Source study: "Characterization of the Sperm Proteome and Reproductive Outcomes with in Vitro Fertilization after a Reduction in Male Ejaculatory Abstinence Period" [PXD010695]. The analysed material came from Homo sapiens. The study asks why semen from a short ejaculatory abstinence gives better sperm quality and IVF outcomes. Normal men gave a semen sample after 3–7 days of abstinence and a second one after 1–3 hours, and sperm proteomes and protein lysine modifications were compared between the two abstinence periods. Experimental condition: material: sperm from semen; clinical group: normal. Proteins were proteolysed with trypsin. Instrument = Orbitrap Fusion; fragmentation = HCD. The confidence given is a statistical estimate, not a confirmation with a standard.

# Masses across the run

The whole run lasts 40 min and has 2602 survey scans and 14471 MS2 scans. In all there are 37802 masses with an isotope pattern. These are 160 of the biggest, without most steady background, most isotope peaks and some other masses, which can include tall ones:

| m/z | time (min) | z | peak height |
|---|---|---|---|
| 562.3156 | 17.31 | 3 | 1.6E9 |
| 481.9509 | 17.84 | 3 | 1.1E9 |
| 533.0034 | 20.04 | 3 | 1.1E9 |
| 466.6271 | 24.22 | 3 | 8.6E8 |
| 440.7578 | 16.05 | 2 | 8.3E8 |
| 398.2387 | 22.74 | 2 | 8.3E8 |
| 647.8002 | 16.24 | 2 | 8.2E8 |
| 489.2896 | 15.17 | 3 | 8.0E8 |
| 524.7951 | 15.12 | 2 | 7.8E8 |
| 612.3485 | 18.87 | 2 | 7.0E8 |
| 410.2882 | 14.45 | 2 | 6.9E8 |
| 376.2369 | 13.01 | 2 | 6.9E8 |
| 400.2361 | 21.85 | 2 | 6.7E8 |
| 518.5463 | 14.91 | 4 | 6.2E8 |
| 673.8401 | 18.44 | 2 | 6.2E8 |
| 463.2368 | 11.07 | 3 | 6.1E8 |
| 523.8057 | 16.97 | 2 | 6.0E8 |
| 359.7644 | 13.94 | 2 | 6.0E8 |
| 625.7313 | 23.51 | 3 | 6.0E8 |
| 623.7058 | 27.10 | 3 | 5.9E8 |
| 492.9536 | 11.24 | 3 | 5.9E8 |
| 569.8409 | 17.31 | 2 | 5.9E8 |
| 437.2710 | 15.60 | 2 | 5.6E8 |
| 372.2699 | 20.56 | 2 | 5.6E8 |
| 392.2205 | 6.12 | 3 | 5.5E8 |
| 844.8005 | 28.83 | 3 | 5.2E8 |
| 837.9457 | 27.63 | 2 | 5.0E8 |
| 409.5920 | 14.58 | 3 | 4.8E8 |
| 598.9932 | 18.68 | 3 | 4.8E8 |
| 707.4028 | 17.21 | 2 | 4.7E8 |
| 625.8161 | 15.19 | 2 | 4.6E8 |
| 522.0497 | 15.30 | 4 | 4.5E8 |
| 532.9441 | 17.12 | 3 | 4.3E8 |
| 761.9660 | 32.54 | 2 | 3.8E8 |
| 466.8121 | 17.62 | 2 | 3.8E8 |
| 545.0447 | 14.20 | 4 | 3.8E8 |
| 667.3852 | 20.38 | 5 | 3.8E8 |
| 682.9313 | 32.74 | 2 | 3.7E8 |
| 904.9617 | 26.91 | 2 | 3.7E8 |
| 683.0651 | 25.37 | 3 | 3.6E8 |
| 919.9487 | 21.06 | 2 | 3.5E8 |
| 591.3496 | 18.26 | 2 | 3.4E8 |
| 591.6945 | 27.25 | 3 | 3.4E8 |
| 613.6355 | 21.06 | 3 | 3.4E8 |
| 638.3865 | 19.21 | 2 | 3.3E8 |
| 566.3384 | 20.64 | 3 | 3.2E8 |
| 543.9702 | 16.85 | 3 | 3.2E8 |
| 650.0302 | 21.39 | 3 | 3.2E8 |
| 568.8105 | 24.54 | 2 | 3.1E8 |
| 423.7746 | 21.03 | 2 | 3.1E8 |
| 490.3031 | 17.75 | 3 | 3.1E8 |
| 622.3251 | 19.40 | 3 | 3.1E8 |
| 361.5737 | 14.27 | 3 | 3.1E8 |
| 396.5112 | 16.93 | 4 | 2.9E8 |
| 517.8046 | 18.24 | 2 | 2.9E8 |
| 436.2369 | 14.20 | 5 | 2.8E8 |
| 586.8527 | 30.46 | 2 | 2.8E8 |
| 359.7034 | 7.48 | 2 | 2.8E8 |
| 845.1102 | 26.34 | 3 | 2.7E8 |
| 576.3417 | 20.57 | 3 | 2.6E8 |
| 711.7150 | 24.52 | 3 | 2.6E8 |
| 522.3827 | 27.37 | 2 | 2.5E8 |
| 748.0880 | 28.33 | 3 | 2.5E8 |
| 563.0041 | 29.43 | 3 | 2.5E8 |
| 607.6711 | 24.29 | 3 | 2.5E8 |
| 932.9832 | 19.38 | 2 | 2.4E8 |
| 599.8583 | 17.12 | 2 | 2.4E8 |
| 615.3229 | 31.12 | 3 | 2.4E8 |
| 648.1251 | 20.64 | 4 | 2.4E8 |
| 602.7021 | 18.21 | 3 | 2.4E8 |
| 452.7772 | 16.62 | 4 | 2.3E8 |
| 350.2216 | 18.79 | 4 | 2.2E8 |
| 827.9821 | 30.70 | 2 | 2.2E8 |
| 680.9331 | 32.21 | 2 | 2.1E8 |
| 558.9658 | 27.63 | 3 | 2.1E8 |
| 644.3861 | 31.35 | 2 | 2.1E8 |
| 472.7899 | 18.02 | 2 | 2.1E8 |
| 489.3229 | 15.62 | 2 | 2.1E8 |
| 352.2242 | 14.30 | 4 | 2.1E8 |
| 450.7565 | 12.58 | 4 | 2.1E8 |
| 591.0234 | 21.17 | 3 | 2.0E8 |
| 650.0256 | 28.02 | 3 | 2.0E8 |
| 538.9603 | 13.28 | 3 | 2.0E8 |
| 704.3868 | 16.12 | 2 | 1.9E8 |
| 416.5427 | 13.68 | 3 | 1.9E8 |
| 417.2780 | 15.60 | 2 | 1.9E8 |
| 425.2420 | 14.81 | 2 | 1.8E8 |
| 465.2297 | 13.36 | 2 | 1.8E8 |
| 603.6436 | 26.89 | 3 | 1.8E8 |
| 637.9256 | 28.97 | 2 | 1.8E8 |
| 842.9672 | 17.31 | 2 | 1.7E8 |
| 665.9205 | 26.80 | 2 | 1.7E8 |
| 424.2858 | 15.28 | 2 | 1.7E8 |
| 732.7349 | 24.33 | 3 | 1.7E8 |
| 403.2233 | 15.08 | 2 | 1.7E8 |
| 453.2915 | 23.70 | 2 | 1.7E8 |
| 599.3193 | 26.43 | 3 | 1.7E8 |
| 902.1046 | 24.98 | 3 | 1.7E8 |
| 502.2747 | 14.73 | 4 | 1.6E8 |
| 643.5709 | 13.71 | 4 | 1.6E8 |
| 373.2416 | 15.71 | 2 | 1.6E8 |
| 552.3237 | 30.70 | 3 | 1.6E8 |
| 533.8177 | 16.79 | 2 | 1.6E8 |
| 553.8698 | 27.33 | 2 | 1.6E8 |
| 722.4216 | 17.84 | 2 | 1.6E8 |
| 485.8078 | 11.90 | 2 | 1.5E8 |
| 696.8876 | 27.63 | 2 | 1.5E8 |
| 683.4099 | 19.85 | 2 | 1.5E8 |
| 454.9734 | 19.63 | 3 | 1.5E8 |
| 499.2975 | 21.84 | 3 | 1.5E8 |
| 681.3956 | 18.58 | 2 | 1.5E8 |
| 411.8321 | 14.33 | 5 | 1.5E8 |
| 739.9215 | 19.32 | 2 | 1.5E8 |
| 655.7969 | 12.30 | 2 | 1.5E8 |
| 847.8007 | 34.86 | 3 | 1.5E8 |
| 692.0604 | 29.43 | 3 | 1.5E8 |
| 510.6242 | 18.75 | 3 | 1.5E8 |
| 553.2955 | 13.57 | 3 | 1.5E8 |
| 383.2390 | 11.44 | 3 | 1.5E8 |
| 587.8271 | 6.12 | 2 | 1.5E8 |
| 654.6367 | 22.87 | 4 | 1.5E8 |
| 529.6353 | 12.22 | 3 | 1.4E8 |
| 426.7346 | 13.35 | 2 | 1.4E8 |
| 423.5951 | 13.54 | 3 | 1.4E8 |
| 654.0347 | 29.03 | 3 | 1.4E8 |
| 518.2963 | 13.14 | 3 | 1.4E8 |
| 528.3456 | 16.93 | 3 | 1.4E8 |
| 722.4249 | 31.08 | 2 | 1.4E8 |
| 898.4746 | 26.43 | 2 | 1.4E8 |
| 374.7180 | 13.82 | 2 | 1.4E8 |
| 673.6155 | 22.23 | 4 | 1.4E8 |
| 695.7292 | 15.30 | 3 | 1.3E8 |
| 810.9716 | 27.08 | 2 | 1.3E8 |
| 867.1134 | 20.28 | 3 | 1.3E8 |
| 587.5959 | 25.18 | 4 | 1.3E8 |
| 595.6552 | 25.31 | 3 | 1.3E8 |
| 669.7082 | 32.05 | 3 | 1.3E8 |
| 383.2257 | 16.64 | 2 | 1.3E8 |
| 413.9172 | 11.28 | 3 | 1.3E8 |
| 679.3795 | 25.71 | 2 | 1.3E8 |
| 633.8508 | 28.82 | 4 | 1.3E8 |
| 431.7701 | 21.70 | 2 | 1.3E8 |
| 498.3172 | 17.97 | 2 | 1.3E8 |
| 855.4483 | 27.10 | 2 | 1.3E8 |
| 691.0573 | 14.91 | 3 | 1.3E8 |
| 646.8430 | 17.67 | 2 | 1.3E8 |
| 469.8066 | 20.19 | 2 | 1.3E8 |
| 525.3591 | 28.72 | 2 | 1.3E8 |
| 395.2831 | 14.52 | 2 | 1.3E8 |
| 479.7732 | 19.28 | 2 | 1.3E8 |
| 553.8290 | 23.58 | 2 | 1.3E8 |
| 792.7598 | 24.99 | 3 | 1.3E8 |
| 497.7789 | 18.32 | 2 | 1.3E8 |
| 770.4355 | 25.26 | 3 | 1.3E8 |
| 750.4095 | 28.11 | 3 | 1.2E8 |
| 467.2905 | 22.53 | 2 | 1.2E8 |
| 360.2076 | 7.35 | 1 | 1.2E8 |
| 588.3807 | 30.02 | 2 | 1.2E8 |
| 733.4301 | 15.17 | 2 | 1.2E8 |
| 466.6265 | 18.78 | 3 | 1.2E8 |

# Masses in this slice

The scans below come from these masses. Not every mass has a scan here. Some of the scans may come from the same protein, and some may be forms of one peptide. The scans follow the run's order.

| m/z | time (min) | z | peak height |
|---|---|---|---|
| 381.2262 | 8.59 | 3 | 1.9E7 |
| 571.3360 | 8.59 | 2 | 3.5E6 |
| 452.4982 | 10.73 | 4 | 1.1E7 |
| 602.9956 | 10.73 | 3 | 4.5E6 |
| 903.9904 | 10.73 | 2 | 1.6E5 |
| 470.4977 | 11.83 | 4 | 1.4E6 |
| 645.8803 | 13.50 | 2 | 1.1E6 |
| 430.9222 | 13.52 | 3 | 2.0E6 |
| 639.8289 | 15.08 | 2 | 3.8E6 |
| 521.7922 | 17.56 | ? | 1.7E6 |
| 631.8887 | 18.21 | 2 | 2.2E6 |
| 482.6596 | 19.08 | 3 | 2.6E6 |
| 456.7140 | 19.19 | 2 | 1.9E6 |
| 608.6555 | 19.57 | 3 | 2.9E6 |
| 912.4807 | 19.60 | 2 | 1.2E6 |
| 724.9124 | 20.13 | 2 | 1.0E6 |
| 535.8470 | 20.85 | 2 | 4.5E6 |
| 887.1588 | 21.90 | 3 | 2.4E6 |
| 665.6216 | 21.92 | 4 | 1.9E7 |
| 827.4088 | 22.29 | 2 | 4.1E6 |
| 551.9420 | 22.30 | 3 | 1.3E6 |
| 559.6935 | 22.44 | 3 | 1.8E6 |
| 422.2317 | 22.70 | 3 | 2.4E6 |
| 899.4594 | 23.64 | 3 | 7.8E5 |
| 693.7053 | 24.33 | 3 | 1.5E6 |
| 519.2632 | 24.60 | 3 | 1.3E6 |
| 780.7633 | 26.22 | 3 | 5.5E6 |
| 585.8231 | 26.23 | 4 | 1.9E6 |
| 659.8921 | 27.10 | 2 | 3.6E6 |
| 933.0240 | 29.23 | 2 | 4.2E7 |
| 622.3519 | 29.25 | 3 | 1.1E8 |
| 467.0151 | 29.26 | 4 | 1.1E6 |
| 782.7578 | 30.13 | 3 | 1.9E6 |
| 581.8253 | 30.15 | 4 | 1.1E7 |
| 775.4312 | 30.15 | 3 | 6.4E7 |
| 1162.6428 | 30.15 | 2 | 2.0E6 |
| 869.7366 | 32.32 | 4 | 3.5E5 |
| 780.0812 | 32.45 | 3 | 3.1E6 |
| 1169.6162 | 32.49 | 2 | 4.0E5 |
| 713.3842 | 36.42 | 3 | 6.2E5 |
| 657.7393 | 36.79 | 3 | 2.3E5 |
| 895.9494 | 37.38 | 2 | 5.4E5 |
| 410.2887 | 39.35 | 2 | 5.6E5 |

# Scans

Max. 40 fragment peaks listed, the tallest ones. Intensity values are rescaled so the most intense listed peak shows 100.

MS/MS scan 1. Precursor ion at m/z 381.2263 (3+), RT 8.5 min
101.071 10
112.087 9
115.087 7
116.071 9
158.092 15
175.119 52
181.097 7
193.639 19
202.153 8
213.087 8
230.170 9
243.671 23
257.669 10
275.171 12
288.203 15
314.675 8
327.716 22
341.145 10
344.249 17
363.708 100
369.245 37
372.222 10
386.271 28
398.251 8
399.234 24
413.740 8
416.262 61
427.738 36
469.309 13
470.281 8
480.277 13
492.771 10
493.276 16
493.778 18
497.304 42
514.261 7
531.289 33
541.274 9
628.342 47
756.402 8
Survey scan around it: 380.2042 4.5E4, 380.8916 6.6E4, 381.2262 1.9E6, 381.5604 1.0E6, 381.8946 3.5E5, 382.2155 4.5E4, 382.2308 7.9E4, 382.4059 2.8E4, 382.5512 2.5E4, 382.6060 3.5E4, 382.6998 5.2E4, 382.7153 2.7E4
Suggested sequence: (+229.16)-RQPDQIR
Confidence: confident, 99%
Fragment matches: y1 +R 175.119; y2 +I 288.203; y3 +Q 416.262; y4 +D 531.289; y5 +P 628.342; y5^2 314.675; y6 +Q 756.402; b1 +(+229.16)-R 386.271; b1^2 193.639; b2^2 +Q 257.669; b4^2 +PD 363.708; b5^2 +Q 427.738; y1-17 158.092; y3-18 398.251; y3-17 399.234; y4-17 514.261; b2-17 497.304; internal PD 213.087; internal QPD 341.145; immonium Q 101.071; immonium R-17 112.087; cleaved tag 230.170

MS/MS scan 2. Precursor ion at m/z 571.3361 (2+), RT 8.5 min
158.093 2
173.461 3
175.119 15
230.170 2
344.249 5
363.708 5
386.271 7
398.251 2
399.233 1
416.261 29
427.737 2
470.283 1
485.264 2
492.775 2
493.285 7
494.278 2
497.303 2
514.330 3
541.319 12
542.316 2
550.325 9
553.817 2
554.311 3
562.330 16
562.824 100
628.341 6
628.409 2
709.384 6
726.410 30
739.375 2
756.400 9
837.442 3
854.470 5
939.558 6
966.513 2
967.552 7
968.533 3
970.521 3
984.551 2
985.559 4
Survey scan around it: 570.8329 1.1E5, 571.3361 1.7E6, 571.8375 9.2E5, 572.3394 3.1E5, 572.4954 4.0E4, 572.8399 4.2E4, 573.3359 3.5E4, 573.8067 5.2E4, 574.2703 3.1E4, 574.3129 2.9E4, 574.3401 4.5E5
The same neutral mass as scan 1, in a different charge state and at about the same time. The peaks in common include scan 1's b1, b4^2, b5^2, y1, y3, y5 and y6.
Suggested sequence: (+229.16)-RQPDQIR
Confidence: confident, 98%
Fragment matches: y1 +R 175.119; y3 +QI 416.261; y5 +PD 628.341; y6 +Q 756.400; b1 +(+229.16)-R 386.271; b2 +Q 514.330; b4 +PD 726.410; b4^2 363.708; b5 +Q 854.470; b5^2 427.737; b6 +I 967.552; y1-17 158.093; y3-18 398.251; y3-17 399.233; y6-17 739.375; b2-17 497.303; b4-17 709.384; b5-17 837.442; a6 939.558; p-18^2 562.330; p-17^2 562.824; cleaved tag 230.170

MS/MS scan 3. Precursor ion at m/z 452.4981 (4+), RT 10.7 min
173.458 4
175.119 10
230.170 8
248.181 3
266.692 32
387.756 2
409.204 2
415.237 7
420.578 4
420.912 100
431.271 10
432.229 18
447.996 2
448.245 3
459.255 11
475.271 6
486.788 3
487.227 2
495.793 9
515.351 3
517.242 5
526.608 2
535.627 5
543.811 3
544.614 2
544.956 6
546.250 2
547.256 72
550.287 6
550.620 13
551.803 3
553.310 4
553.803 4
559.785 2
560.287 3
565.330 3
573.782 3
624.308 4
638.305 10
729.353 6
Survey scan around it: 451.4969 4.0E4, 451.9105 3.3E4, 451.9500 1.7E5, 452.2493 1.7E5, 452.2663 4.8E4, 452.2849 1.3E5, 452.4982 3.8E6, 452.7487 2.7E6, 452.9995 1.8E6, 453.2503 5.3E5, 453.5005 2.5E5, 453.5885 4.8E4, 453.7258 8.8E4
Suggested sequence: (+229.16)-SDDNRESLEK(+229.16)R
Confidence: confident, 99%
Fragment matches: y1 +R 175.119; y2^2 +K(+229.16) 266.692; y4^2 +LE 387.756; y5^2 +S 431.271; y6^2 +E 495.793; y8^3 +NR 420.912; y9^3 +D 459.255; b2 +(+229.16)-SD 432.229; b3 +D 547.256; b5^2 +NR 409.204; b7^2 +ES 517.242; b8^2 +L 573.782; b9^2 +E 638.305; b10^3 +K(+229.16) 544.956; y2-17 515.351; y6-18^2 486.788; y7-17^2 565.330; p-18^4 447.996; p-17^4 448.245; internal NRES 487.227; cleaved tag 230.170

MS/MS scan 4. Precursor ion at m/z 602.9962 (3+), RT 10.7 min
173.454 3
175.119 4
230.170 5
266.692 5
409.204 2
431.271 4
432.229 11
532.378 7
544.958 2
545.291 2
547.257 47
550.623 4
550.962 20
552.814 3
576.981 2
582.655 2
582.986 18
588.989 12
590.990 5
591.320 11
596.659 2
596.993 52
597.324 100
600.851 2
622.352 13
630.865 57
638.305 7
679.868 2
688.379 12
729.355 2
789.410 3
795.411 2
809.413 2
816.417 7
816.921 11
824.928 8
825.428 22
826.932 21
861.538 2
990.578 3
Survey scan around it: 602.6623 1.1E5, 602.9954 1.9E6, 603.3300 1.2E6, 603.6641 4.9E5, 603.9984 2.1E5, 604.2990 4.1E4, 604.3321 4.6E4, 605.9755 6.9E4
Same neutral mass as scan 3, in a different charge state and at about the same time. Shared peaks include that scan's b2, b3, b5^2, b9^2, y1, y2^2 and y5^2.
Suggested sequence: (+229.16)-SDDNRESLEK(+229.16)R
Confidence: confident, 99%
Fragment matches: y1 +R 175.119; y2 +K(+229.16) 532.378; y2^2 266.692; y5 +SLE 861.538; y5^2 431.271; y6 +E 990.578; y8^2 +NR 630.865; y9^2 +D 688.379; b2 +(+229.16)-SD 432.229; b3 +D 547.257; b5^2 +NR 409.204; b9^2 638.305; y8-17^2 622.352; y9-17^2 679.868; p-18^3 596.993; p-17^3 597.324; cleaved tag 230.170

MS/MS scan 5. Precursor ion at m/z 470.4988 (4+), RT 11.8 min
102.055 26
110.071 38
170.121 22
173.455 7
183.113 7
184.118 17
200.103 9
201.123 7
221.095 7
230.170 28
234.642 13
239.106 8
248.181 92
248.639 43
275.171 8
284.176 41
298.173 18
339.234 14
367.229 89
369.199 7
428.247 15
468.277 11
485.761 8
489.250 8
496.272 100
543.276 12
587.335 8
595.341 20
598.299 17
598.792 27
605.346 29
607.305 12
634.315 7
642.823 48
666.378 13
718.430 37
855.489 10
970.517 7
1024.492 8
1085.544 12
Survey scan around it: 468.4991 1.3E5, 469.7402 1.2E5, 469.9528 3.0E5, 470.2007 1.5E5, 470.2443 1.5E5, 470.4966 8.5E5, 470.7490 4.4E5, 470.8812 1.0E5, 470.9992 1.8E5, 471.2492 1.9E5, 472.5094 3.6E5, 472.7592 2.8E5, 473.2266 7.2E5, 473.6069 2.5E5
Suggested sequence: no reliable match

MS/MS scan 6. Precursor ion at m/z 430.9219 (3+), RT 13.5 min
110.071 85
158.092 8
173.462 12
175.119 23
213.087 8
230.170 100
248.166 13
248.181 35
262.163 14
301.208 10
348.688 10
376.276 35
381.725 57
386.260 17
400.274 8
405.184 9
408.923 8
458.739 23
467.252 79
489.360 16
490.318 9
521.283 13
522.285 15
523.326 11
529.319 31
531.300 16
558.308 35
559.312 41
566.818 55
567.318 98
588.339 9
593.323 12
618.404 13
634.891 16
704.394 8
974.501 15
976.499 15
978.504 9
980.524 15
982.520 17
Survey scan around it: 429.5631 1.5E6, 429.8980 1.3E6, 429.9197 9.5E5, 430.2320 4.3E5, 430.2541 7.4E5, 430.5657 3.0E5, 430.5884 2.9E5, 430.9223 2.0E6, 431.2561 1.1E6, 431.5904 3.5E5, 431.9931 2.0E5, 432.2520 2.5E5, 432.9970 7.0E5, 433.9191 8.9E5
Suggested sequence: unassigned

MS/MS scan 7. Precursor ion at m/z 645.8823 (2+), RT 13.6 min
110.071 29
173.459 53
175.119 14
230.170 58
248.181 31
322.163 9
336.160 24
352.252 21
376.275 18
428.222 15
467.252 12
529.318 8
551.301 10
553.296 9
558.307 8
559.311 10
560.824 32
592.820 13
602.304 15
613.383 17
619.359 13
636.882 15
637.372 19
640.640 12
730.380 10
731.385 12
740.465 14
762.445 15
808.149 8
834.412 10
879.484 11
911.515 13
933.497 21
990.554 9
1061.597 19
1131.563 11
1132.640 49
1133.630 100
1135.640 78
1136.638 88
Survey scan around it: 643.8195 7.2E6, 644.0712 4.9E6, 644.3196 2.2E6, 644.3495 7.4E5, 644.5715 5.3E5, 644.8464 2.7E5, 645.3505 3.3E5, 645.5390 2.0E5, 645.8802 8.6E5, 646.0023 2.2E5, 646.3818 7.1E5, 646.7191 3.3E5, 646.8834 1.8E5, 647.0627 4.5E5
Suggested sequence: (+229.16)-AVEHINK(+229.16) plus a sodium ion in place of a proton (+21.982 Da), site not determined
Confidence: unlikely, 25%
Not ruled out: other [likely, 75%]
Fragment matches: y1 +K(+229.16) 376.275; y4 +HIN 740.465; y6 +VE(+21.98) 990.554; b3 +(+229.16)-AVE(+21.98) 551.301; p-18^2 636.882; p-17^2 637.372; immonium H 110.071; cleaved tag 230.170

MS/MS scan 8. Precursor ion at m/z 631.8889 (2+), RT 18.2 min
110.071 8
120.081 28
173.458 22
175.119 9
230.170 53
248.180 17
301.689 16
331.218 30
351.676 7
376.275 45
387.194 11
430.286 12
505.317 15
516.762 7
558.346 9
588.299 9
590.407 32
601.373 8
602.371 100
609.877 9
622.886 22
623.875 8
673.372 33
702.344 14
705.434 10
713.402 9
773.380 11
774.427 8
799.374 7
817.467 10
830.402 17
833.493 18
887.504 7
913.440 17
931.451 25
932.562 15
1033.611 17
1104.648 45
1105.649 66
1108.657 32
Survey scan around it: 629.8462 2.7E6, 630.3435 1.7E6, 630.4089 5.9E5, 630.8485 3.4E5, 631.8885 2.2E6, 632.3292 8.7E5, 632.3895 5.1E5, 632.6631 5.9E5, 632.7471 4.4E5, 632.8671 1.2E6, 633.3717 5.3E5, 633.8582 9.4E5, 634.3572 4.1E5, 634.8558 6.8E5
Suggested sequence: (+229.16)-TVQDTLK(+229.16)
Confidence: confident, 99%
Fragment matches: y1 +K(+229.16) 376.275; y3 +TL 590.407; y4 +D 705.434; y5 +Q 833.493; y6 +V 932.562; b1 +(+229.16)-T 331.218; b2 +V 430.286; b3 +Q 558.346; b4 +D 673.372; b6 +TL 887.504; p-18^2 622.886; cleaved tag 230.170
Another precursor seems to contribute: (+229.16)-TPC(+57.02)NAGTFSQPEK(+229.16), charge 3, m/z 632.33; its peaks: y2 505.317; b3 588.299; y3 602.371; b4 702.344; b5 773.380; y5 817.467; b6 830.402; b7 931.451

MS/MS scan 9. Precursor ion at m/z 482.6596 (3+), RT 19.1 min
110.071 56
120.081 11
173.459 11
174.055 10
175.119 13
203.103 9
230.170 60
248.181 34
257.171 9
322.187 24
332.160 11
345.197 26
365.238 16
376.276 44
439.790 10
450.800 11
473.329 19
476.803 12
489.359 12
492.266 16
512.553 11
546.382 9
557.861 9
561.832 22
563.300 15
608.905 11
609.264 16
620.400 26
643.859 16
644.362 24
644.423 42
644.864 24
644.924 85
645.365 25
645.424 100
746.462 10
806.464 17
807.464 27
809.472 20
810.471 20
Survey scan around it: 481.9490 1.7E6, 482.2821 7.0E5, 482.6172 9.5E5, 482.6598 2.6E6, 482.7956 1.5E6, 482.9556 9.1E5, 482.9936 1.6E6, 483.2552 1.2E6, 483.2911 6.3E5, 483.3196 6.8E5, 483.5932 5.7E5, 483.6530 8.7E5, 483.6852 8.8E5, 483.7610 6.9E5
Suggested sequence: (+229.16)-K(+229.16)LAEAVK(+229.16)
Confidence: possible, 50%
Not ruled out: (+229.16)-LAK(+229.16)EVAK(+229.16) [unlikely, 20%]; (+229.16)-ALK(+229.16)EAVK(+229.16) [unlikely, 15%]; other [unlikely, 15%]
Another sequence also explains some of the peaks.
Fragment matches under the best match: y1 +K(+229.16) 376.276; y3 +AV 546.382; y5 +AE 746.462; b4^2 450.800; cleaved tag 230.170

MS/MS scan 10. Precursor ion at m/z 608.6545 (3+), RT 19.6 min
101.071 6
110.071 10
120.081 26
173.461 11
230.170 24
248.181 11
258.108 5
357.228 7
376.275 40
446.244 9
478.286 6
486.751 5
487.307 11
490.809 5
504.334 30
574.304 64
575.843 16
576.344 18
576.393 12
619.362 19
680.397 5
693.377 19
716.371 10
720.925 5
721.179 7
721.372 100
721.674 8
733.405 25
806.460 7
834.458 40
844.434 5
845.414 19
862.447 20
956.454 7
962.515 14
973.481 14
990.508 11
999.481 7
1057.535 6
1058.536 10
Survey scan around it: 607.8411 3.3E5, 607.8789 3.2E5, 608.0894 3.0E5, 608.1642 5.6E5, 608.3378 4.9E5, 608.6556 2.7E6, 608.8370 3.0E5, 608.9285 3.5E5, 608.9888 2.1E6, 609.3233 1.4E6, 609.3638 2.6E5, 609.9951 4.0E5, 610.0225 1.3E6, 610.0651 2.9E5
Suggested sequence: (+229.16)-SEQFIQENDQK(+229.16)
Confidence: confident, 99%
Fragment matches: y1 +K(+229.16) 376.275; y2 +Q 504.334; y3 +D 619.362; y4 +N 733.405; y5 +E 862.447; y6 +Q 990.508; b2 +(+229.16)-SE 446.244; b3 +Q 574.304; b4 +F 721.372; b5 +I 834.458; b6 +Q 962.515; y2-17 487.307; y4-17 716.371; y5-18 844.434; y5-17 845.414; y6-17 973.481; y6-18^2 486.751; a4 693.377; a5 806.460; internal EQ 258.108; immonium Q 101.071; immonium F 120.081; cleaved tag 230.170

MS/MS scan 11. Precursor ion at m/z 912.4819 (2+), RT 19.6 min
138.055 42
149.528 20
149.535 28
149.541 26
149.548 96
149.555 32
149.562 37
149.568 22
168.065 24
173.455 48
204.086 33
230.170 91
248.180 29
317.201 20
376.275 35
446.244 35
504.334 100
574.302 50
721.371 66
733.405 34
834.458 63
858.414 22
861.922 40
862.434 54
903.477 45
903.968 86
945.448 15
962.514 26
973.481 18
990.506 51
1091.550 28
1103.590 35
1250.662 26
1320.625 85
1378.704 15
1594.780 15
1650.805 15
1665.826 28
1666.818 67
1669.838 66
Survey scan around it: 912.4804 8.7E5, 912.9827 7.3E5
Same neutral mass as scan 10, at another charge and at about the same time. Recurring here: that scan's b3, b4, b5, b6, y1, y2, y4 and y6.
Suggested sequence: (+229.16)-SEQFIQENDQK(+229.16)
Confidence: confident, 99%
Fragment matches: y1 +K(+229.16) 376.275; y2 +Q 504.334; y4 +ND 733.405; y6 +QE 990.506; y7 +I 1103.590; y8 +F 1250.662; y9 +Q 1378.704; b1 +(+229.16)-S 317.201; b2 +E 446.244; b3 +Q 574.302; b4 +F 721.371; b5 +I 834.458; b6 +Q 962.514; b7 +E 1091.550; b9 +ND 1320.625; y6-17 973.481; p-18^2 903.477; p-17^2 903.968; cleaved tag 230.170

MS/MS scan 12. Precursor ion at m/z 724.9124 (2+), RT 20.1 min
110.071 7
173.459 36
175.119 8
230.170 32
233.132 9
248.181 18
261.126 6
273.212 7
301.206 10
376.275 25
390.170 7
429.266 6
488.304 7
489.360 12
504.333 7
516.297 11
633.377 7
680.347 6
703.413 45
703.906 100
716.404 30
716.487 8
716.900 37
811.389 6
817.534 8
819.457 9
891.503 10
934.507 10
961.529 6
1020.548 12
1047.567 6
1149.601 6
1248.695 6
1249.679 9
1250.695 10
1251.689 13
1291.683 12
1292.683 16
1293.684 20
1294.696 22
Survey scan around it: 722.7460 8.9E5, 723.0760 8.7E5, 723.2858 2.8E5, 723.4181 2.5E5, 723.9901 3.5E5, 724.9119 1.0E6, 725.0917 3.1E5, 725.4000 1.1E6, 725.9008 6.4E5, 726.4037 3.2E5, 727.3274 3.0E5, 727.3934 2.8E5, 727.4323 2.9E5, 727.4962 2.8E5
Suggested sequence: no reliable match

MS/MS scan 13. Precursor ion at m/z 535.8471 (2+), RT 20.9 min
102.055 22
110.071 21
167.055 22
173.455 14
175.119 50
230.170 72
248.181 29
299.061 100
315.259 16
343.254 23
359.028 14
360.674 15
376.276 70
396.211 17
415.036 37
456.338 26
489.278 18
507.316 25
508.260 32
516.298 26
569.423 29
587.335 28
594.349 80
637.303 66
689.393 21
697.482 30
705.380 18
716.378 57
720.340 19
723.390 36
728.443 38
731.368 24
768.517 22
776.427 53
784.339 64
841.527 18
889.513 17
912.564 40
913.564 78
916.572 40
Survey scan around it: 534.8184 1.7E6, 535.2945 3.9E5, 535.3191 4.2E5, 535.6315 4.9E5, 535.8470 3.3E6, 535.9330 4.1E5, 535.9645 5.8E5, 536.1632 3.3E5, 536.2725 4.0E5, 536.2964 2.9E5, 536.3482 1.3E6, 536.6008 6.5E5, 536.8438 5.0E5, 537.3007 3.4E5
Suggested sequence: (+229.16)-ILIQAQR
Confidence: probable, 90%
Not ruled out: (+229.16)-ILLQAQR [unlikely, 10%]
Leucine and isoleucine cannot be told apart here.
Fragment matches under the best match: y1 +R 175.119; y6 728.443; b1 +(+229.16)-I 343.254; b2 +L 456.338; b3 +I 569.423; b4 +Q 697.482; b5 +A 768.517; a1 315.259; cleaved tag 230.170

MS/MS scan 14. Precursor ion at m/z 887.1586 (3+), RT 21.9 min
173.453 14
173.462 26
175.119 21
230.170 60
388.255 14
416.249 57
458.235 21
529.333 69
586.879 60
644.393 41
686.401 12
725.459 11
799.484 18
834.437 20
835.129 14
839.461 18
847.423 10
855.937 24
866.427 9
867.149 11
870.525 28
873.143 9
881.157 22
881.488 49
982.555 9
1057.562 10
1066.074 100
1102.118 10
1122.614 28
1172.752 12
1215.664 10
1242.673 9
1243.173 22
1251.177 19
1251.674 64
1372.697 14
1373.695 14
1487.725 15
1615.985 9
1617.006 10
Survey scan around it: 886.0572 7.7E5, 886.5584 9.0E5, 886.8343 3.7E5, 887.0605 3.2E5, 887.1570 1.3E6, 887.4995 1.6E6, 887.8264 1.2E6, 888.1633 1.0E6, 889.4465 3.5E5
Suggested sequence: (+229.16)-WLPVQESSTDDK(+229.16)K(+229.16)PGER
Confidence: confident, 99%
Fragment matches: y1 +R 175.119; y4 +PGE 458.235; y6 +K(+229.16)K(+229.16) 1172.752; y6^2 586.879; y7^2 +D 644.393; y11^2 839.461; y15^2 1066.074; y16^2 +L 1122.614; b1 +(+229.16)-W 416.249; b2 +L 529.333; b4 +PV 725.459; b6 +QE 982.555; b10 1372.697; b11 +D 1487.725; b16^2 1243.173; y15-17^2 1057.562; a1 388.255; p-18^3 881.157; p-17^3 881.488; cleaved tag 230.170; b10 isotope 1373.695

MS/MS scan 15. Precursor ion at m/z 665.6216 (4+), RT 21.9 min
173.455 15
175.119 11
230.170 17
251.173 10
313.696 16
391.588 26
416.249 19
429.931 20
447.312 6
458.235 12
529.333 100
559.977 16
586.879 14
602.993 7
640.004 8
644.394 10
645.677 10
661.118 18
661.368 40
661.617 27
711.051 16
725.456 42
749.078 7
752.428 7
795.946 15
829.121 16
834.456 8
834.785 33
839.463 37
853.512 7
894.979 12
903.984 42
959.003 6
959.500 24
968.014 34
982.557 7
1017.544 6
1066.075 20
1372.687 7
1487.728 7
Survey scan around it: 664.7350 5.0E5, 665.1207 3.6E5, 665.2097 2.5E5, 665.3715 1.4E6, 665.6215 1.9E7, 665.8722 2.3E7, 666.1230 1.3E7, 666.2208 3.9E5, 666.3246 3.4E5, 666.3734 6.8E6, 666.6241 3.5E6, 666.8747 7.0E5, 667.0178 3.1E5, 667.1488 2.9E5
The same neutral mass as scan 14, at another charge and at about the same time. Recurring here: that scan's b10, b11, y1, y4, y6^2, y7^2, y11^2 and y15^2.
Suggested sequence: (+229.16)-WLPVQESSTDDK(+229.16)K(+229.16)PGER
Confidence: confident, 99%
Fragment matches: y1 +R 175.119; y4 +PGE 458.235; y6^2 +K(+229.16)K(+229.16) 586.879; y6^3 391.588; y7^2 +D 644.394; y7^3 429.931; y9^2 +TD 752.428; y10^2 +S 795.946; y11^2 +S 839.463; y11^3 559.977; y12^2 +E 903.984; y12^3 602.993; y13^2 +Q 968.014; y13^3 645.677; y14^2 +V 1017.544; y15^2 +P 1066.075; y15^3 711.051; b1 +(+229.16)-W 416.249; b2 +L 529.333; b4 +PV 725.456; b5 +Q 853.512; b6 +E 982.557; b10 1372.687; b11 +D 1487.728; b16^3 829.121; y12-18^2 894.979; y13-18^2 959.003; y13-17^2 959.500; p-18^4 661.118; p-17^4 661.368; cleaved tag 230.170; p-17^4 isotope 661.617

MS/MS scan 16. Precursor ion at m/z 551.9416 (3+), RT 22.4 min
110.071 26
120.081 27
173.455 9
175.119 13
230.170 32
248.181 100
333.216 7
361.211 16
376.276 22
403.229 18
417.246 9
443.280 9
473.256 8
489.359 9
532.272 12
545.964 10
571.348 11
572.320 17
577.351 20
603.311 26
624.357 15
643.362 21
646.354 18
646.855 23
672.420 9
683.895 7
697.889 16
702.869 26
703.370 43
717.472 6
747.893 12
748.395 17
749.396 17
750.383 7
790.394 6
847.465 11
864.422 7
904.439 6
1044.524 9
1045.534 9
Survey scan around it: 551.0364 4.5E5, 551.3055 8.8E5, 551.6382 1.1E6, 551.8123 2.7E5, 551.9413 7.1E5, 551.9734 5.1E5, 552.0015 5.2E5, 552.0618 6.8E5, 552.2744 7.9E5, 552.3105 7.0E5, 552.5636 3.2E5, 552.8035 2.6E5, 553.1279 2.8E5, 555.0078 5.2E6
Suggested sequence: (+229.16)-NVEAM(+15.99)NFADIER
Confidence: confident, 99%
Fragment matches: y1 +R 175.119; y3 +IE 417.246; y4 +D 532.272; y5 +A 603.311; y6 +F 750.383; y7 +N 864.422; b2 +(+229.16)-NV 443.280; b3 +E 572.320; b4 +A 643.362; b5 +M(+15.99) 790.394; b6 +N 904.439; immonium F 120.081; cleaved tag 230.170

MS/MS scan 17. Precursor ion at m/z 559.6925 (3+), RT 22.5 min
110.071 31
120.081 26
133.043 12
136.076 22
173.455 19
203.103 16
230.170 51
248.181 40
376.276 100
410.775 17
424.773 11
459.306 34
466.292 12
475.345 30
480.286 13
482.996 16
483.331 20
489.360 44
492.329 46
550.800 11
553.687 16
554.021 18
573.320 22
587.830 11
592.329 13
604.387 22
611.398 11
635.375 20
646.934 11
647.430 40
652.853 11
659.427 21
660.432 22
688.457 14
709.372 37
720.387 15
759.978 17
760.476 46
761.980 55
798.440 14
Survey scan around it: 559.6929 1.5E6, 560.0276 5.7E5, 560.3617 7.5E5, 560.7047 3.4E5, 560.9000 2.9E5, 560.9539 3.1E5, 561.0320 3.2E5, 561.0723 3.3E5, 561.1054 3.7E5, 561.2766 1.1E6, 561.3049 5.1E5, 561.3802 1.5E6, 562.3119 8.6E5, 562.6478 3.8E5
Suggested sequence: (+229.16)-K(+229.16)NFGIK(+229.16)VPS
Confidence: probable, 90%
Fragment matches: y2 +PS 203.103; y4 +K(+229.16)V 659.427; b3^2 +(+229.16)-K(+229.16)NF 424.773; b6^2 +GIK(+229.16) 688.457; y7-17^2 480.286; p-18^3 553.687; p-17^3 554.021; immonium F 120.081; cleaved tag 230.170

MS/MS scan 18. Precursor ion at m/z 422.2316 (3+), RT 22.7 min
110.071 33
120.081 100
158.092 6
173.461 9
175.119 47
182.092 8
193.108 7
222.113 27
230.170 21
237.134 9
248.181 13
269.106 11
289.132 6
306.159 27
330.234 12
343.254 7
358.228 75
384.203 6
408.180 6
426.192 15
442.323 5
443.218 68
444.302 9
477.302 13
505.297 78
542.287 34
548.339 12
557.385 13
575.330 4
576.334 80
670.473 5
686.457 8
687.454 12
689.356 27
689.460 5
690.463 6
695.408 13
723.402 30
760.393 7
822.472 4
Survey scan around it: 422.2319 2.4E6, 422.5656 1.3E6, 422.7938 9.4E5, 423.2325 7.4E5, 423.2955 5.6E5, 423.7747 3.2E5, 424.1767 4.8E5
Suggested sequence: (+229.16)-QFAFVHMR
Confidence: confident, 99%
Fragment matches: y1 +R 175.119; y2 +M 306.159; y3 +H 443.218; y3^2 222.113; y4 +V 542.287; y5 +F 689.356; y6 +A 760.393; b1 +(+229.16)-Q 358.228; b2 +F 505.297; b3 +A 576.334; b4 +F 723.402; b5 +V 822.472; y1-17 158.092; y2-17 289.132; y3-17 426.192; a1 330.234; a2 477.302; a3 548.339; a4 695.408; internal VH 237.134; internal HM 269.106; internal FVH 384.203; immonium H 110.071; immonium F 120.081; cleaved tag 230.170

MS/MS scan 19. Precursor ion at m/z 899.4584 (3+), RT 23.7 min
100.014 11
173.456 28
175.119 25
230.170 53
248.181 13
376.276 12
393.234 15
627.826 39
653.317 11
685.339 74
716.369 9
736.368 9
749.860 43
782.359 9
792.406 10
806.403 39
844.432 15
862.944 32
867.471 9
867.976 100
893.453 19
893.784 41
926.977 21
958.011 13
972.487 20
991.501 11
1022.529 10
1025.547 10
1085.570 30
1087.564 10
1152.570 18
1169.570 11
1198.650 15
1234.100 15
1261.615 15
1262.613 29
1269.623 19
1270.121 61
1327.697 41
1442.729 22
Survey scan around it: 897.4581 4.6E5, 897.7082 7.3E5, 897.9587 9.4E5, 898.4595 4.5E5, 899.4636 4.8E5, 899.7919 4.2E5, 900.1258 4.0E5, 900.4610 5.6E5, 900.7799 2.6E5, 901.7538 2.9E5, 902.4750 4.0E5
Suggested sequence: (+229.16)-YMEEK(+229.16)DDEILQQNNELAR
Confidence: confident, 99%
Fragment matches: y1 +R 175.119; y6 716.369; y7 +Q 844.432; y8 +Q 972.487; y9 +L 1085.570; y10 +I 1198.650; y11 +E 1327.697; y12 +D 1442.729; y14^2 +K(+229.16)D 958.011; y15^2 +E 1022.529; y17^2 +ME 1152.570; b1 +(+229.16)-Y 393.234; b3 +ME 653.317; b4 +E 782.359; b6^2 +K(+229.16)D 627.826; b7^2 +D 685.339; b8^2 +E 749.860; b9^2 +I 806.403; b10^2 +L 862.944; b11^2 +Q 926.977; b15^2 1169.570; p-18^3 893.453; p-17^3 893.784; cleaved tag 230.170

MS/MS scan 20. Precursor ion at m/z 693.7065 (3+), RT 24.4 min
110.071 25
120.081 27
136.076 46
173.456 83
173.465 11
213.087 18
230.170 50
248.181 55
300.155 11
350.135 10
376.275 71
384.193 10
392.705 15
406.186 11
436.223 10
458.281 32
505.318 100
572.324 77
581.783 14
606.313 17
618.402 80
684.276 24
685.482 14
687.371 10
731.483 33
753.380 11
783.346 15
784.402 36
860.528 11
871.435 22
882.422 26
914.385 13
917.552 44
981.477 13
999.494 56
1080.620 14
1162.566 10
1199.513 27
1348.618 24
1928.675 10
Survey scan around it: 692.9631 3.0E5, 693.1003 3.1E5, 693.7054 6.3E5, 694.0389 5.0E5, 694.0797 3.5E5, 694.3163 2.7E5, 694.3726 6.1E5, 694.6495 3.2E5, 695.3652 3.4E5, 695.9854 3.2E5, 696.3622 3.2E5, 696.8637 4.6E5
Suggested sequence: (+229.16)-K(+100.02)NPDSQYGELIEK(+229.16)
Confidence: probable, 90%
Fragment matches: y1 +K(+229.16) 376.275; y2 +E 505.318; y3 +I 618.402; y4 +L 731.483; y5 +E 860.528; y6 +G 917.552; y7 +Y 1080.620; b1 +(+229.16)-K(+100.02) 458.281; b2 +N 572.324; b4 +PD 784.402; b4^2 392.705; b5 +S 871.435; b5^2 436.223; b6 +Q 999.494; b7 +Y 1162.566; b7^2 581.783; b9 +GE 1348.618; b4-17^2 384.193; b6-18 981.477; internal PD 213.087; internal GEL 300.155; internal YGE 350.135; immonium Y 136.076; cleaved tag 230.170

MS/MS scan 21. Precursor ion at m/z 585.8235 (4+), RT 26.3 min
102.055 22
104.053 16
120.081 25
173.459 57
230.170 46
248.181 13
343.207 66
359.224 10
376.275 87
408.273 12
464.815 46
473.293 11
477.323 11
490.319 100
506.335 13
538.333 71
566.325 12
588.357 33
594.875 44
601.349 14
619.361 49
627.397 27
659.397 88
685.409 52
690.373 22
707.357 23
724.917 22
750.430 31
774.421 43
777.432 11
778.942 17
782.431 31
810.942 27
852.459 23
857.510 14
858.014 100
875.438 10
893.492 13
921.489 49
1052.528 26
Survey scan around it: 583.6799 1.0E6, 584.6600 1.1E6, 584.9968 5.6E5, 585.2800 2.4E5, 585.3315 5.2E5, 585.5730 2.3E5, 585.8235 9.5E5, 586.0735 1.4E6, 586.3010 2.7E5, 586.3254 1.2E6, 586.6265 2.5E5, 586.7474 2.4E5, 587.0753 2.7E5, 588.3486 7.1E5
Suggested sequence: (+229.16)-IDK(+229.16)LM(+15.99)IEMDGTENK(+229.16)
Confidence: confident, 99%
Fragment matches: y1 +K(+229.16) 376.275; y2 +N 490.319; y3 +E 619.361; y5 +GT 777.432; b3^2 +(+229.16)-IDK(+229.16) 408.273; b4^2 +L 464.815; b5^2 +M(+15.99) 538.333; b6^2 +I 594.875; b7^2 +E 659.397; b8^2 +M 724.917; b9^2 +D 782.431; b10^2 +G 810.942; y2-17 473.293; y3-18 601.349; y6-17 875.438; b11-18^2 852.459; immonium E 102.055; immonium M 104.053; cleaved tag 230.170

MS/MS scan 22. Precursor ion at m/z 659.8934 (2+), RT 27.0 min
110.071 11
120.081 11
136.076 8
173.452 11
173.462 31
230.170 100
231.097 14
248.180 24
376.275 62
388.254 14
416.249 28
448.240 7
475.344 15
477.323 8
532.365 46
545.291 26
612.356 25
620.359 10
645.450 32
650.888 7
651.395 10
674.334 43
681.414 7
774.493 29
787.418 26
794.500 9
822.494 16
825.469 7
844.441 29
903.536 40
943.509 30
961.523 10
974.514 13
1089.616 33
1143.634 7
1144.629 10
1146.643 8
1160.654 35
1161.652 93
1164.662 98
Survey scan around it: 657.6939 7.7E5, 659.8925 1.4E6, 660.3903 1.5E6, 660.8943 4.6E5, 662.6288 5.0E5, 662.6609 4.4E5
Suggested sequence: (+229.16)-WEELGVK(+229.16)
Confidence: confident, 99%
Fragment matches: y1 +K(+229.16) 376.275; y2 +V 475.344; y3 +G 532.365; y4 +L 645.450; y5 +E 774.493; y6 +E 903.536; b1 +(+229.16)-W 416.249; b2 +E 545.291; b3 +E 674.334; b4 +L 787.418; b5 +G 844.441; b6 +V 943.509; a1 388.254; p-18^2 650.888; cleaved tag 230.170; p-18^2 isotope 651.395

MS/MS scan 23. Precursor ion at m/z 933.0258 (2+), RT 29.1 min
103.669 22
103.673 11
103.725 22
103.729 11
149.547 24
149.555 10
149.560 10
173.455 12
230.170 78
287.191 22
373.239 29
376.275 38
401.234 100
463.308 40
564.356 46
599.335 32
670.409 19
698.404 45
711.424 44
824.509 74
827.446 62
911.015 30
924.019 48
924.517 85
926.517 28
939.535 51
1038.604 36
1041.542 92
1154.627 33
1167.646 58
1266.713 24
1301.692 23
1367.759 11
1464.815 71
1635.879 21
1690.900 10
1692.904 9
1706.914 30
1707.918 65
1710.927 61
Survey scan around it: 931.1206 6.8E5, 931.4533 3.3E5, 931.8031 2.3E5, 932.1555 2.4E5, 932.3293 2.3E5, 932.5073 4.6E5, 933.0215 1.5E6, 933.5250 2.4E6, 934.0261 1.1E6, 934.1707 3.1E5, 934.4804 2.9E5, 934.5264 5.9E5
Suggested sequence: (+229.16)-GNPTVEVDLFTSK(+229.16)
Confidence: confident, 99%
Fragment matches: y1 +K(+229.16) 376.275; y2 +S 463.308; y3 +T 564.356; y4 +F 711.424; y5 +L 824.509; y6 +D 939.535; y7 +V 1038.604; y8 +E 1167.646; y9 +V 1266.713; y10 +T 1367.759; y11 +P 1464.815; b1 +(+229.16)-G 287.191; b2 +N 401.234; b4 +PT 599.335; b5 +V 698.404; b6 +E 827.446; b7 +V 926.517; b8 +D 1041.542; b9 +L 1154.627; b10 +F 1301.692; a2 373.239; a5 670.409; p-18^2 924.019; p-17^2 924.517; cleaved tag 230.170

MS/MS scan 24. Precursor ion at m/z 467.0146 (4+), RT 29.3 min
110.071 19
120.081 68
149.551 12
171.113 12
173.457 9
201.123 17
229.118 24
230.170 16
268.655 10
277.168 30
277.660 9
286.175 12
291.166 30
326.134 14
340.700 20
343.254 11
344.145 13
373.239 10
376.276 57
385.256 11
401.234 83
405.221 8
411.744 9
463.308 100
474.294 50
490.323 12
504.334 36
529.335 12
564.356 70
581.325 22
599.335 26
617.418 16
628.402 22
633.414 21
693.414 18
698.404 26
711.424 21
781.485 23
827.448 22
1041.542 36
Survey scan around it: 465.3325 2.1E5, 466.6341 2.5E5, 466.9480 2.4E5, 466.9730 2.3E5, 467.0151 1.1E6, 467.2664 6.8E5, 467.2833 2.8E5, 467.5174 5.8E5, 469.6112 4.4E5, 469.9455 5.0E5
Same neutral mass as scan 23, in a different charge state and at about the same time. Recurring here: that scan's b4, b5, b6, b8, y1, y2, y3 and y4.
Suggested sequence: (+229.16)-GNPTVEVDLFTSK(+229.16)
Confidence: confident, 99%
Fragment matches: y1 +K(+229.16) 376.276; y2 +S 463.308; y3 +T 564.356; y4 +F 711.424; b2 +(+229.16)-GN 401.234; b4 +PT 599.335; b5 +V 698.404; b6 +E 827.448; b8 +VD 1041.542; y4-18 693.414; b4-18 581.325; a2 373.239; internal TV 201.123; internal VE 229.118; internal EVD-18 326.134; internal EVD 344.145; immonium F 120.081; cleaved tag 230.170

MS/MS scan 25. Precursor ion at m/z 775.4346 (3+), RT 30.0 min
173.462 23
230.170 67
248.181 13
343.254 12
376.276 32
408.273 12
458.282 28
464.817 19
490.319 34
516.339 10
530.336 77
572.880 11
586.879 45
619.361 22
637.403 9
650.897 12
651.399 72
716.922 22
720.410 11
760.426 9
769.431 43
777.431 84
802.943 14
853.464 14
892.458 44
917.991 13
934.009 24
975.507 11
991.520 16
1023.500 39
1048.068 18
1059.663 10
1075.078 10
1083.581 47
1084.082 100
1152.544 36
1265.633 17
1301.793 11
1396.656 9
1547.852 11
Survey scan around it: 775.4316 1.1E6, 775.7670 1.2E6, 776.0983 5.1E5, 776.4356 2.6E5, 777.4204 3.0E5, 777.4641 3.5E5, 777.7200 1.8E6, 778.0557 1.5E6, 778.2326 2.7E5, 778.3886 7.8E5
Compared with scan 21, this peptide measures about 15.98 Da lighter. Shared peaks include scan 21's b3^2, b4^2, y1, y2, y3 and y5. Shifted by that mass, divided by the ion's charge: scan 21's b5^2 to 530.336, b6^2 to 586.879, b7^2 to 651.399, b8^2 to 716.922, b10^2 to 802.943.
Suggested sequence: (+229.16)-IDK(+229.16)LMIEMDGTENK(+229.16)
Confidence: confident, 99%
Fragment matches: y1 +K(+229.16) 376.276; y2 +N 490.319; y3 +E 619.361; y4 +T 720.410; y5 +G 777.431; y6 +D 892.458; y7 +M 1023.500; y8 +E 1152.544; y9 +I 1265.633; y10 +M 1396.656; y12^2 +K(+229.16)L 934.009; y13^2 +D 991.520; b1 +(+229.16)-I 343.254; b2 +D 458.282; b3^2 +K(+229.16) 408.273; b4^2 +L 464.817; b5 +M 1059.663; b5^2 530.336; b6^2 +I 586.879; b7 +E 1301.793; b7^2 651.399; b8^2 +M 716.922; b9 +D 1547.852; b10^2 +G 802.943; b11^2 +T 853.464; b12^2 +E 917.991; p-18^3 769.431; cleaved tag 230.170

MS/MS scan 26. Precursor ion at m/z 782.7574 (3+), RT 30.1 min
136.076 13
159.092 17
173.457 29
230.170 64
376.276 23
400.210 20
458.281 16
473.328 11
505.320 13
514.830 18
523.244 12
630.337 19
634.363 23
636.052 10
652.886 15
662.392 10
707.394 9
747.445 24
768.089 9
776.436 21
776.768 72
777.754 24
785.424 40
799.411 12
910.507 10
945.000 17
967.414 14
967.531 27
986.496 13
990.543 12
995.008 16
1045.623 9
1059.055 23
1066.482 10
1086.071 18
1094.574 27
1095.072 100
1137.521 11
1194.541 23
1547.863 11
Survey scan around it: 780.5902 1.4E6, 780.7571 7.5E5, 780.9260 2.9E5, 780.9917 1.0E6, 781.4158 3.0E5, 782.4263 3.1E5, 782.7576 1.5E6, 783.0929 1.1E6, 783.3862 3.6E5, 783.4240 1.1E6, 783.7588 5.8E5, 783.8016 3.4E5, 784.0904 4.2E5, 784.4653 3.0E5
Suggested sequence: no peptide assigned

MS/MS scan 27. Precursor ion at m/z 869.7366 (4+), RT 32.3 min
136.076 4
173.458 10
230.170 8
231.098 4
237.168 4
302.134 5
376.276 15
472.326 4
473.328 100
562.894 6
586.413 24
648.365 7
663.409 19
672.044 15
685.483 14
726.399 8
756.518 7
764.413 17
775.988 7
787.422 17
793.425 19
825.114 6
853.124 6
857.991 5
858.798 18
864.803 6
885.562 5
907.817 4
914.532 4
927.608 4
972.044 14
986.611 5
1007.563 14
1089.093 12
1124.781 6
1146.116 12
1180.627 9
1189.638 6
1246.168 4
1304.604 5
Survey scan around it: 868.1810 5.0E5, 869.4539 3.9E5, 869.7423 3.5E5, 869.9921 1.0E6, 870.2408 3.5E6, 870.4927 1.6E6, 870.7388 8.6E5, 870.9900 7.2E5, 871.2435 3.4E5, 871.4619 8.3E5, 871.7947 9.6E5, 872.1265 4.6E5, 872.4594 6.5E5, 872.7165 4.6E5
Suggested sequence: (+229.16)-K(+229.16)ITPLLPSQNPSPLQVSMSLQNPAWDR
Confidence: possible, 60%
Not ruled out: other [possible, 40%]
Fragment matches: y11 1304.604; b6 1124.781; b6^2 562.894; b10^2 775.988; cleaved tag 230.170

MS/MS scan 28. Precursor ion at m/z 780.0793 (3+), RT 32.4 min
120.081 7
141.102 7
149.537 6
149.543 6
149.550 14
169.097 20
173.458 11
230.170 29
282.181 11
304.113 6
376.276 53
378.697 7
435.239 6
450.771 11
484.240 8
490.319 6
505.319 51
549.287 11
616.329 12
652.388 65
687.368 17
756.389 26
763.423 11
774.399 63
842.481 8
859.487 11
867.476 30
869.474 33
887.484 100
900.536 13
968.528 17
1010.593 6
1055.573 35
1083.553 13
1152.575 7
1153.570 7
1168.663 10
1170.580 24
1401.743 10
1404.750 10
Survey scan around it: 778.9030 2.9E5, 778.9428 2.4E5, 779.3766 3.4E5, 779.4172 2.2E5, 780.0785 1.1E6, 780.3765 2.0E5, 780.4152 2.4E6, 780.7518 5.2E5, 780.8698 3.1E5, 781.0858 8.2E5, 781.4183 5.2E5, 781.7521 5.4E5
Suggested sequence: (+229.16)-AWEASLPALSDTSQFEK(+229.16)
Confidence: confident, 99%
Fragment matches: y1 +K(+229.16) 376.276; y2 +E 505.319; y3 +F 652.388; y5 +SQ 867.476; y6 +T 968.528; y7 +D 1083.553; y8 +S 1170.580; b3 +(+229.16)-AWE 616.329; b4 +A 687.368; b5 +S 774.399; b6 +L 887.484; b8 +PA 1055.573; b9 +L 1168.663; y4-17 763.423; y8-18 1152.575; b5-18 756.389; b6-18 869.474; a6 859.487; internal PA-28 141.102; internal PA 169.097; internal LPA 282.181; internal SDT 304.113; internal PALSD 484.240; immonium F 120.081; cleaved tag 230.170; y8-18 isotope 1153.570

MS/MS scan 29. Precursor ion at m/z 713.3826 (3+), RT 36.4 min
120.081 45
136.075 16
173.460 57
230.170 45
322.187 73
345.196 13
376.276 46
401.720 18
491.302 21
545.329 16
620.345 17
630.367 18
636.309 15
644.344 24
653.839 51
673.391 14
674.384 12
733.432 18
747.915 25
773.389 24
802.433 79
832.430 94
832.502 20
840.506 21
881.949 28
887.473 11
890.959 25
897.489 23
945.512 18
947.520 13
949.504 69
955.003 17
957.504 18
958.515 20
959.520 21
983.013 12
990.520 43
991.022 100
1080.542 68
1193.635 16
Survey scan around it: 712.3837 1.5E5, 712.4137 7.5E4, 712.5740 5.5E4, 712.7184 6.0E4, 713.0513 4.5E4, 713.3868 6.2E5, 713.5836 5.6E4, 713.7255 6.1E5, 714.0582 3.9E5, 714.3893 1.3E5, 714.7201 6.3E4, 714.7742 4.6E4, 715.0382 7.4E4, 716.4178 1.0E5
Suggested sequence: (+229.16)-LAMQEFMILPVGAAN(+0.98)FR
Confidence: probable, 95%
Fragment matches: y2 +FR 322.187; y6 636.309; y8 +PV 832.430; y9 +L 945.512; b3 +(+229.16)-LAM 545.329; b4 +Q 673.391; b5 +E 802.433; b6 +F 949.504; b7 +M 1080.542; b8 +I 1193.635; immonium F 120.081; cleaved tag 230.170

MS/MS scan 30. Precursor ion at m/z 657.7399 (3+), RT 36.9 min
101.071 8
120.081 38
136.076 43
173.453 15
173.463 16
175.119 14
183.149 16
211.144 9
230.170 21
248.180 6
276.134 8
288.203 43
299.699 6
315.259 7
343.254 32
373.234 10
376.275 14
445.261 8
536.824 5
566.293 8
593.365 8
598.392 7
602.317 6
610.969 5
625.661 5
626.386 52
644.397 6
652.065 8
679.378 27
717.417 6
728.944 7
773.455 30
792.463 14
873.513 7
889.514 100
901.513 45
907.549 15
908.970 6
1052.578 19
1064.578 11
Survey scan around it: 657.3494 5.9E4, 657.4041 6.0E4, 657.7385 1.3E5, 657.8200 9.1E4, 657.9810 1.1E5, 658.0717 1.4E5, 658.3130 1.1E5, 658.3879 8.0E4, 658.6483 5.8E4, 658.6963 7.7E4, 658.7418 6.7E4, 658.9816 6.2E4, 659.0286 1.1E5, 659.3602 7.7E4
Suggested sequence: (+229.16)-NK(+229.16)IEELLASLLNR
Confidence: probable, 90%
Fragment matches: y1 +R 175.119; b5^2 536.824; b6^2 +L 593.365; b9^2 +LAS 728.944; p-17^3 652.065; cleaved tag 230.170

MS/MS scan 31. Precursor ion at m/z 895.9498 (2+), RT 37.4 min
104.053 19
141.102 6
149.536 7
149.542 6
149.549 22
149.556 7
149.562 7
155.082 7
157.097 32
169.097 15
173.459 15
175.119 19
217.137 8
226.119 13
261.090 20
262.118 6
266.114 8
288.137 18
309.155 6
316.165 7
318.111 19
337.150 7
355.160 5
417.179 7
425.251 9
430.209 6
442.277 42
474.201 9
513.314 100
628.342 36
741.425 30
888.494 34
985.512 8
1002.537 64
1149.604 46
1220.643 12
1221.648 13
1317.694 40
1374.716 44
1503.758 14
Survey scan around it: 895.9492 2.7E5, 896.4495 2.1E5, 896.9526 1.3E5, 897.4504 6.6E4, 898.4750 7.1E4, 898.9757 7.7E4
Suggested sequence: unidentified

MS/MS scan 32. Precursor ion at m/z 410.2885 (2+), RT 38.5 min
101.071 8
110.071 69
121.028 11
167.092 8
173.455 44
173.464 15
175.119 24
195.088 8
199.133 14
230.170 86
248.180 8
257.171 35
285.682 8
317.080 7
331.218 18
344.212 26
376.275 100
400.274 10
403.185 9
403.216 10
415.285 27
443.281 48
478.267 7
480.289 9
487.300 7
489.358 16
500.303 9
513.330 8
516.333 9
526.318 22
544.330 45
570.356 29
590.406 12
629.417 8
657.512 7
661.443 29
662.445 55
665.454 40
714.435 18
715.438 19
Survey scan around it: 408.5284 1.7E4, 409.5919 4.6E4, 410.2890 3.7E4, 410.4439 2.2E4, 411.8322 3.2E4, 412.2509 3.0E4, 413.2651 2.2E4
Suggested sequence: unknown

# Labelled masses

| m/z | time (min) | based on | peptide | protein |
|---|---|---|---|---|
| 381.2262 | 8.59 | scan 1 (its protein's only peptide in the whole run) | (+229.16)-RQPDQIR | TEX54 (rests on one peptide) |
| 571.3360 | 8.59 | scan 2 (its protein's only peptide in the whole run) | (+229.16)-RQPDQIR | TEX54 (rests on one peptide) |
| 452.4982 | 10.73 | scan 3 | (+229.16)-SDDNRESLEK(+229.16)R | CMPK1 |
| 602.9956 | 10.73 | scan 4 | (+229.16)-SDDNRESLEK(+229.16)R | CMPK1 |
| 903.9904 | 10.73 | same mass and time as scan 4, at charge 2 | (+229.16)-SDDNRESLEK(+229.16)R | CMPK1 |
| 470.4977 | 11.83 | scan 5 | unknown | - |
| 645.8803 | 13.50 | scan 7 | (+229.16)-AVEHINK(+229.16) with a sodium ion in place of a proton (+21.982 Da); the site is not settled (only a guess) | ENO1, if the peptide is right |
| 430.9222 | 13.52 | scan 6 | unknown | - |
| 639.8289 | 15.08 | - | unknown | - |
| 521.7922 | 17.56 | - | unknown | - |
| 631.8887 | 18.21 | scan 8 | (+229.16)-TVQDTLK(+229.16) | WASHC5 |
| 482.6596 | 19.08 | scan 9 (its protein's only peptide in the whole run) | (+229.16)-K(+229.16)LAEAVK(+229.16) (only a guess) | NOS1, if the peptide is right (rests on one peptide) |
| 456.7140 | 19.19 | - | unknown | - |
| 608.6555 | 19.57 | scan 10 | (+229.16)-SEQFIQENDQK(+229.16) | CCDC42 |
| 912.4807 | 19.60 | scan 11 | (+229.16)-SEQFIQENDQK(+229.16) | CCDC42 |
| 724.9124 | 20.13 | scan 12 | unknown | - |
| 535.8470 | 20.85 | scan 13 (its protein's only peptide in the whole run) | (+229.16)-ILIQAQR | STAT2 (or a close relative) (rests on one peptide) |
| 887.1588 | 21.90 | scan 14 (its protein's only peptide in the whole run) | (+229.16)-WLPVQESSTDDK(+229.16)K(+229.16)PGER | SPCS1 (rests on one peptide) |
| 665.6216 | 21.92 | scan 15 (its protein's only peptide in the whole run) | (+229.16)-WLPVQESSTDDK(+229.16)K(+229.16)PGER | SPCS1 (rests on one peptide) |
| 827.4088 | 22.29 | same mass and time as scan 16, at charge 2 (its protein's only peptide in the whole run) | (+229.16)-NVEAM(+15.99)NFADIER | DLST (rests on one peptide) |
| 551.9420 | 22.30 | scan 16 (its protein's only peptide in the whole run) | (+229.16)-NVEAM(+15.99)NFADIER | DLST (rests on one peptide) |
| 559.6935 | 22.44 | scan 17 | (+229.16)-K(+229.16)NFGIK(+229.16)VPS | SLC25A10 |
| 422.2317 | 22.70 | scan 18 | (+229.16)-QFAFVHMR | RBM14 |
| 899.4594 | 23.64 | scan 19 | (+229.16)-YMEEK(+229.16)DDEILQQNNELAR | CCDC42 |
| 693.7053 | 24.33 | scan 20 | (+229.16)-K(+100.02)NPDSQYGELIEK(+229.16) | CMPK1 |
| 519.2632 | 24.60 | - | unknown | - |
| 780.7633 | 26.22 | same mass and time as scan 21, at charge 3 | (+229.16)-IDK(+229.16)LM(+15.99)IEMDGTENK(+229.16) | ENO1 |
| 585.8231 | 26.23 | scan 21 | (+229.16)-IDK(+229.16)LM(+15.99)IEMDGTENK(+229.16) | ENO1 |
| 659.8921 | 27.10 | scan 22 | (+229.16)-WEELGVK(+229.16) | CCDC42 |
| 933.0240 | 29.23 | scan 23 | (+229.16)-GNPTVEVDLFTSK(+229.16) | ENO1 |
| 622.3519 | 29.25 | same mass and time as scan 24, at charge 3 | (+229.16)-GNPTVEVDLFTSK(+229.16) | ENO1 |
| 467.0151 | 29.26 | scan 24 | (+229.16)-GNPTVEVDLFTSK(+229.16) | ENO1 |
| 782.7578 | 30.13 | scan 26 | unknown | - |
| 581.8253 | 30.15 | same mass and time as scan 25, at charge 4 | (+229.16)-IDK(+229.16)LMIEMDGTENK(+229.16) | ENO1 |
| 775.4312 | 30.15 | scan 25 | (+229.16)-IDK(+229.16)LMIEMDGTENK(+229.16) | ENO1 |
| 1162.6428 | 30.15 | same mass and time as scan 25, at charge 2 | (+229.16)-IDK(+229.16)LMIEMDGTENK(+229.16) | ENO1 |
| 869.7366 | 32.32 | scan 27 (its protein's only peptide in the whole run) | (+229.16)-K(+229.16)ITPLLPSQNPSPLQVSMSLQNPAWDR (uncertain) | TEX44, if the peptide is right (rests on one peptide) |
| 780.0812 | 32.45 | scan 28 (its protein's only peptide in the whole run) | (+229.16)-AWEASLPALSDTSQFEK(+229.16) | CFAP91 (rests on one peptide) |
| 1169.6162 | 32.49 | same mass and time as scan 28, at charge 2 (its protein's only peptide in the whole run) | (+229.16)-AWEASLPALSDTSQFEK(+229.16) | CFAP91 (rests on one peptide) |
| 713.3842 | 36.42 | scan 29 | (+229.16)-LAMQEFMILPVGAAN(+0.98)FR | ENO1 |
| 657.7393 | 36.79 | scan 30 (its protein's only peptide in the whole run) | (+229.16)-NK(+229.16)IEELLASLLNR | POLI (rests on one peptide) |
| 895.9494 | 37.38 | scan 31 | unknown | - |
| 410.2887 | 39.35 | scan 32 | unknown | - |

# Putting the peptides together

- Scans 3, 4 and 20: 2 peptides of UMP-CMP kinase (CMPK1, P30085). These scans cover residues 43-55 and 141-151 of its 196 residues.
- Scans 10, 11, 19 and 22: 3 peptides of Coiled-coil domain-containing protein 42 (CCDC42, Q96M95). These scans cover residues 76-82, 93-103 and 206-223 of its 316 residues.
- Scans 21, 23, 24, 25 and 29: 3 peptides of Alpha-enolase (ENO1, P06733). These scans cover residues 16-28, 90-103 and 163-179 of its 434 residues. Scan 7 may belong here too.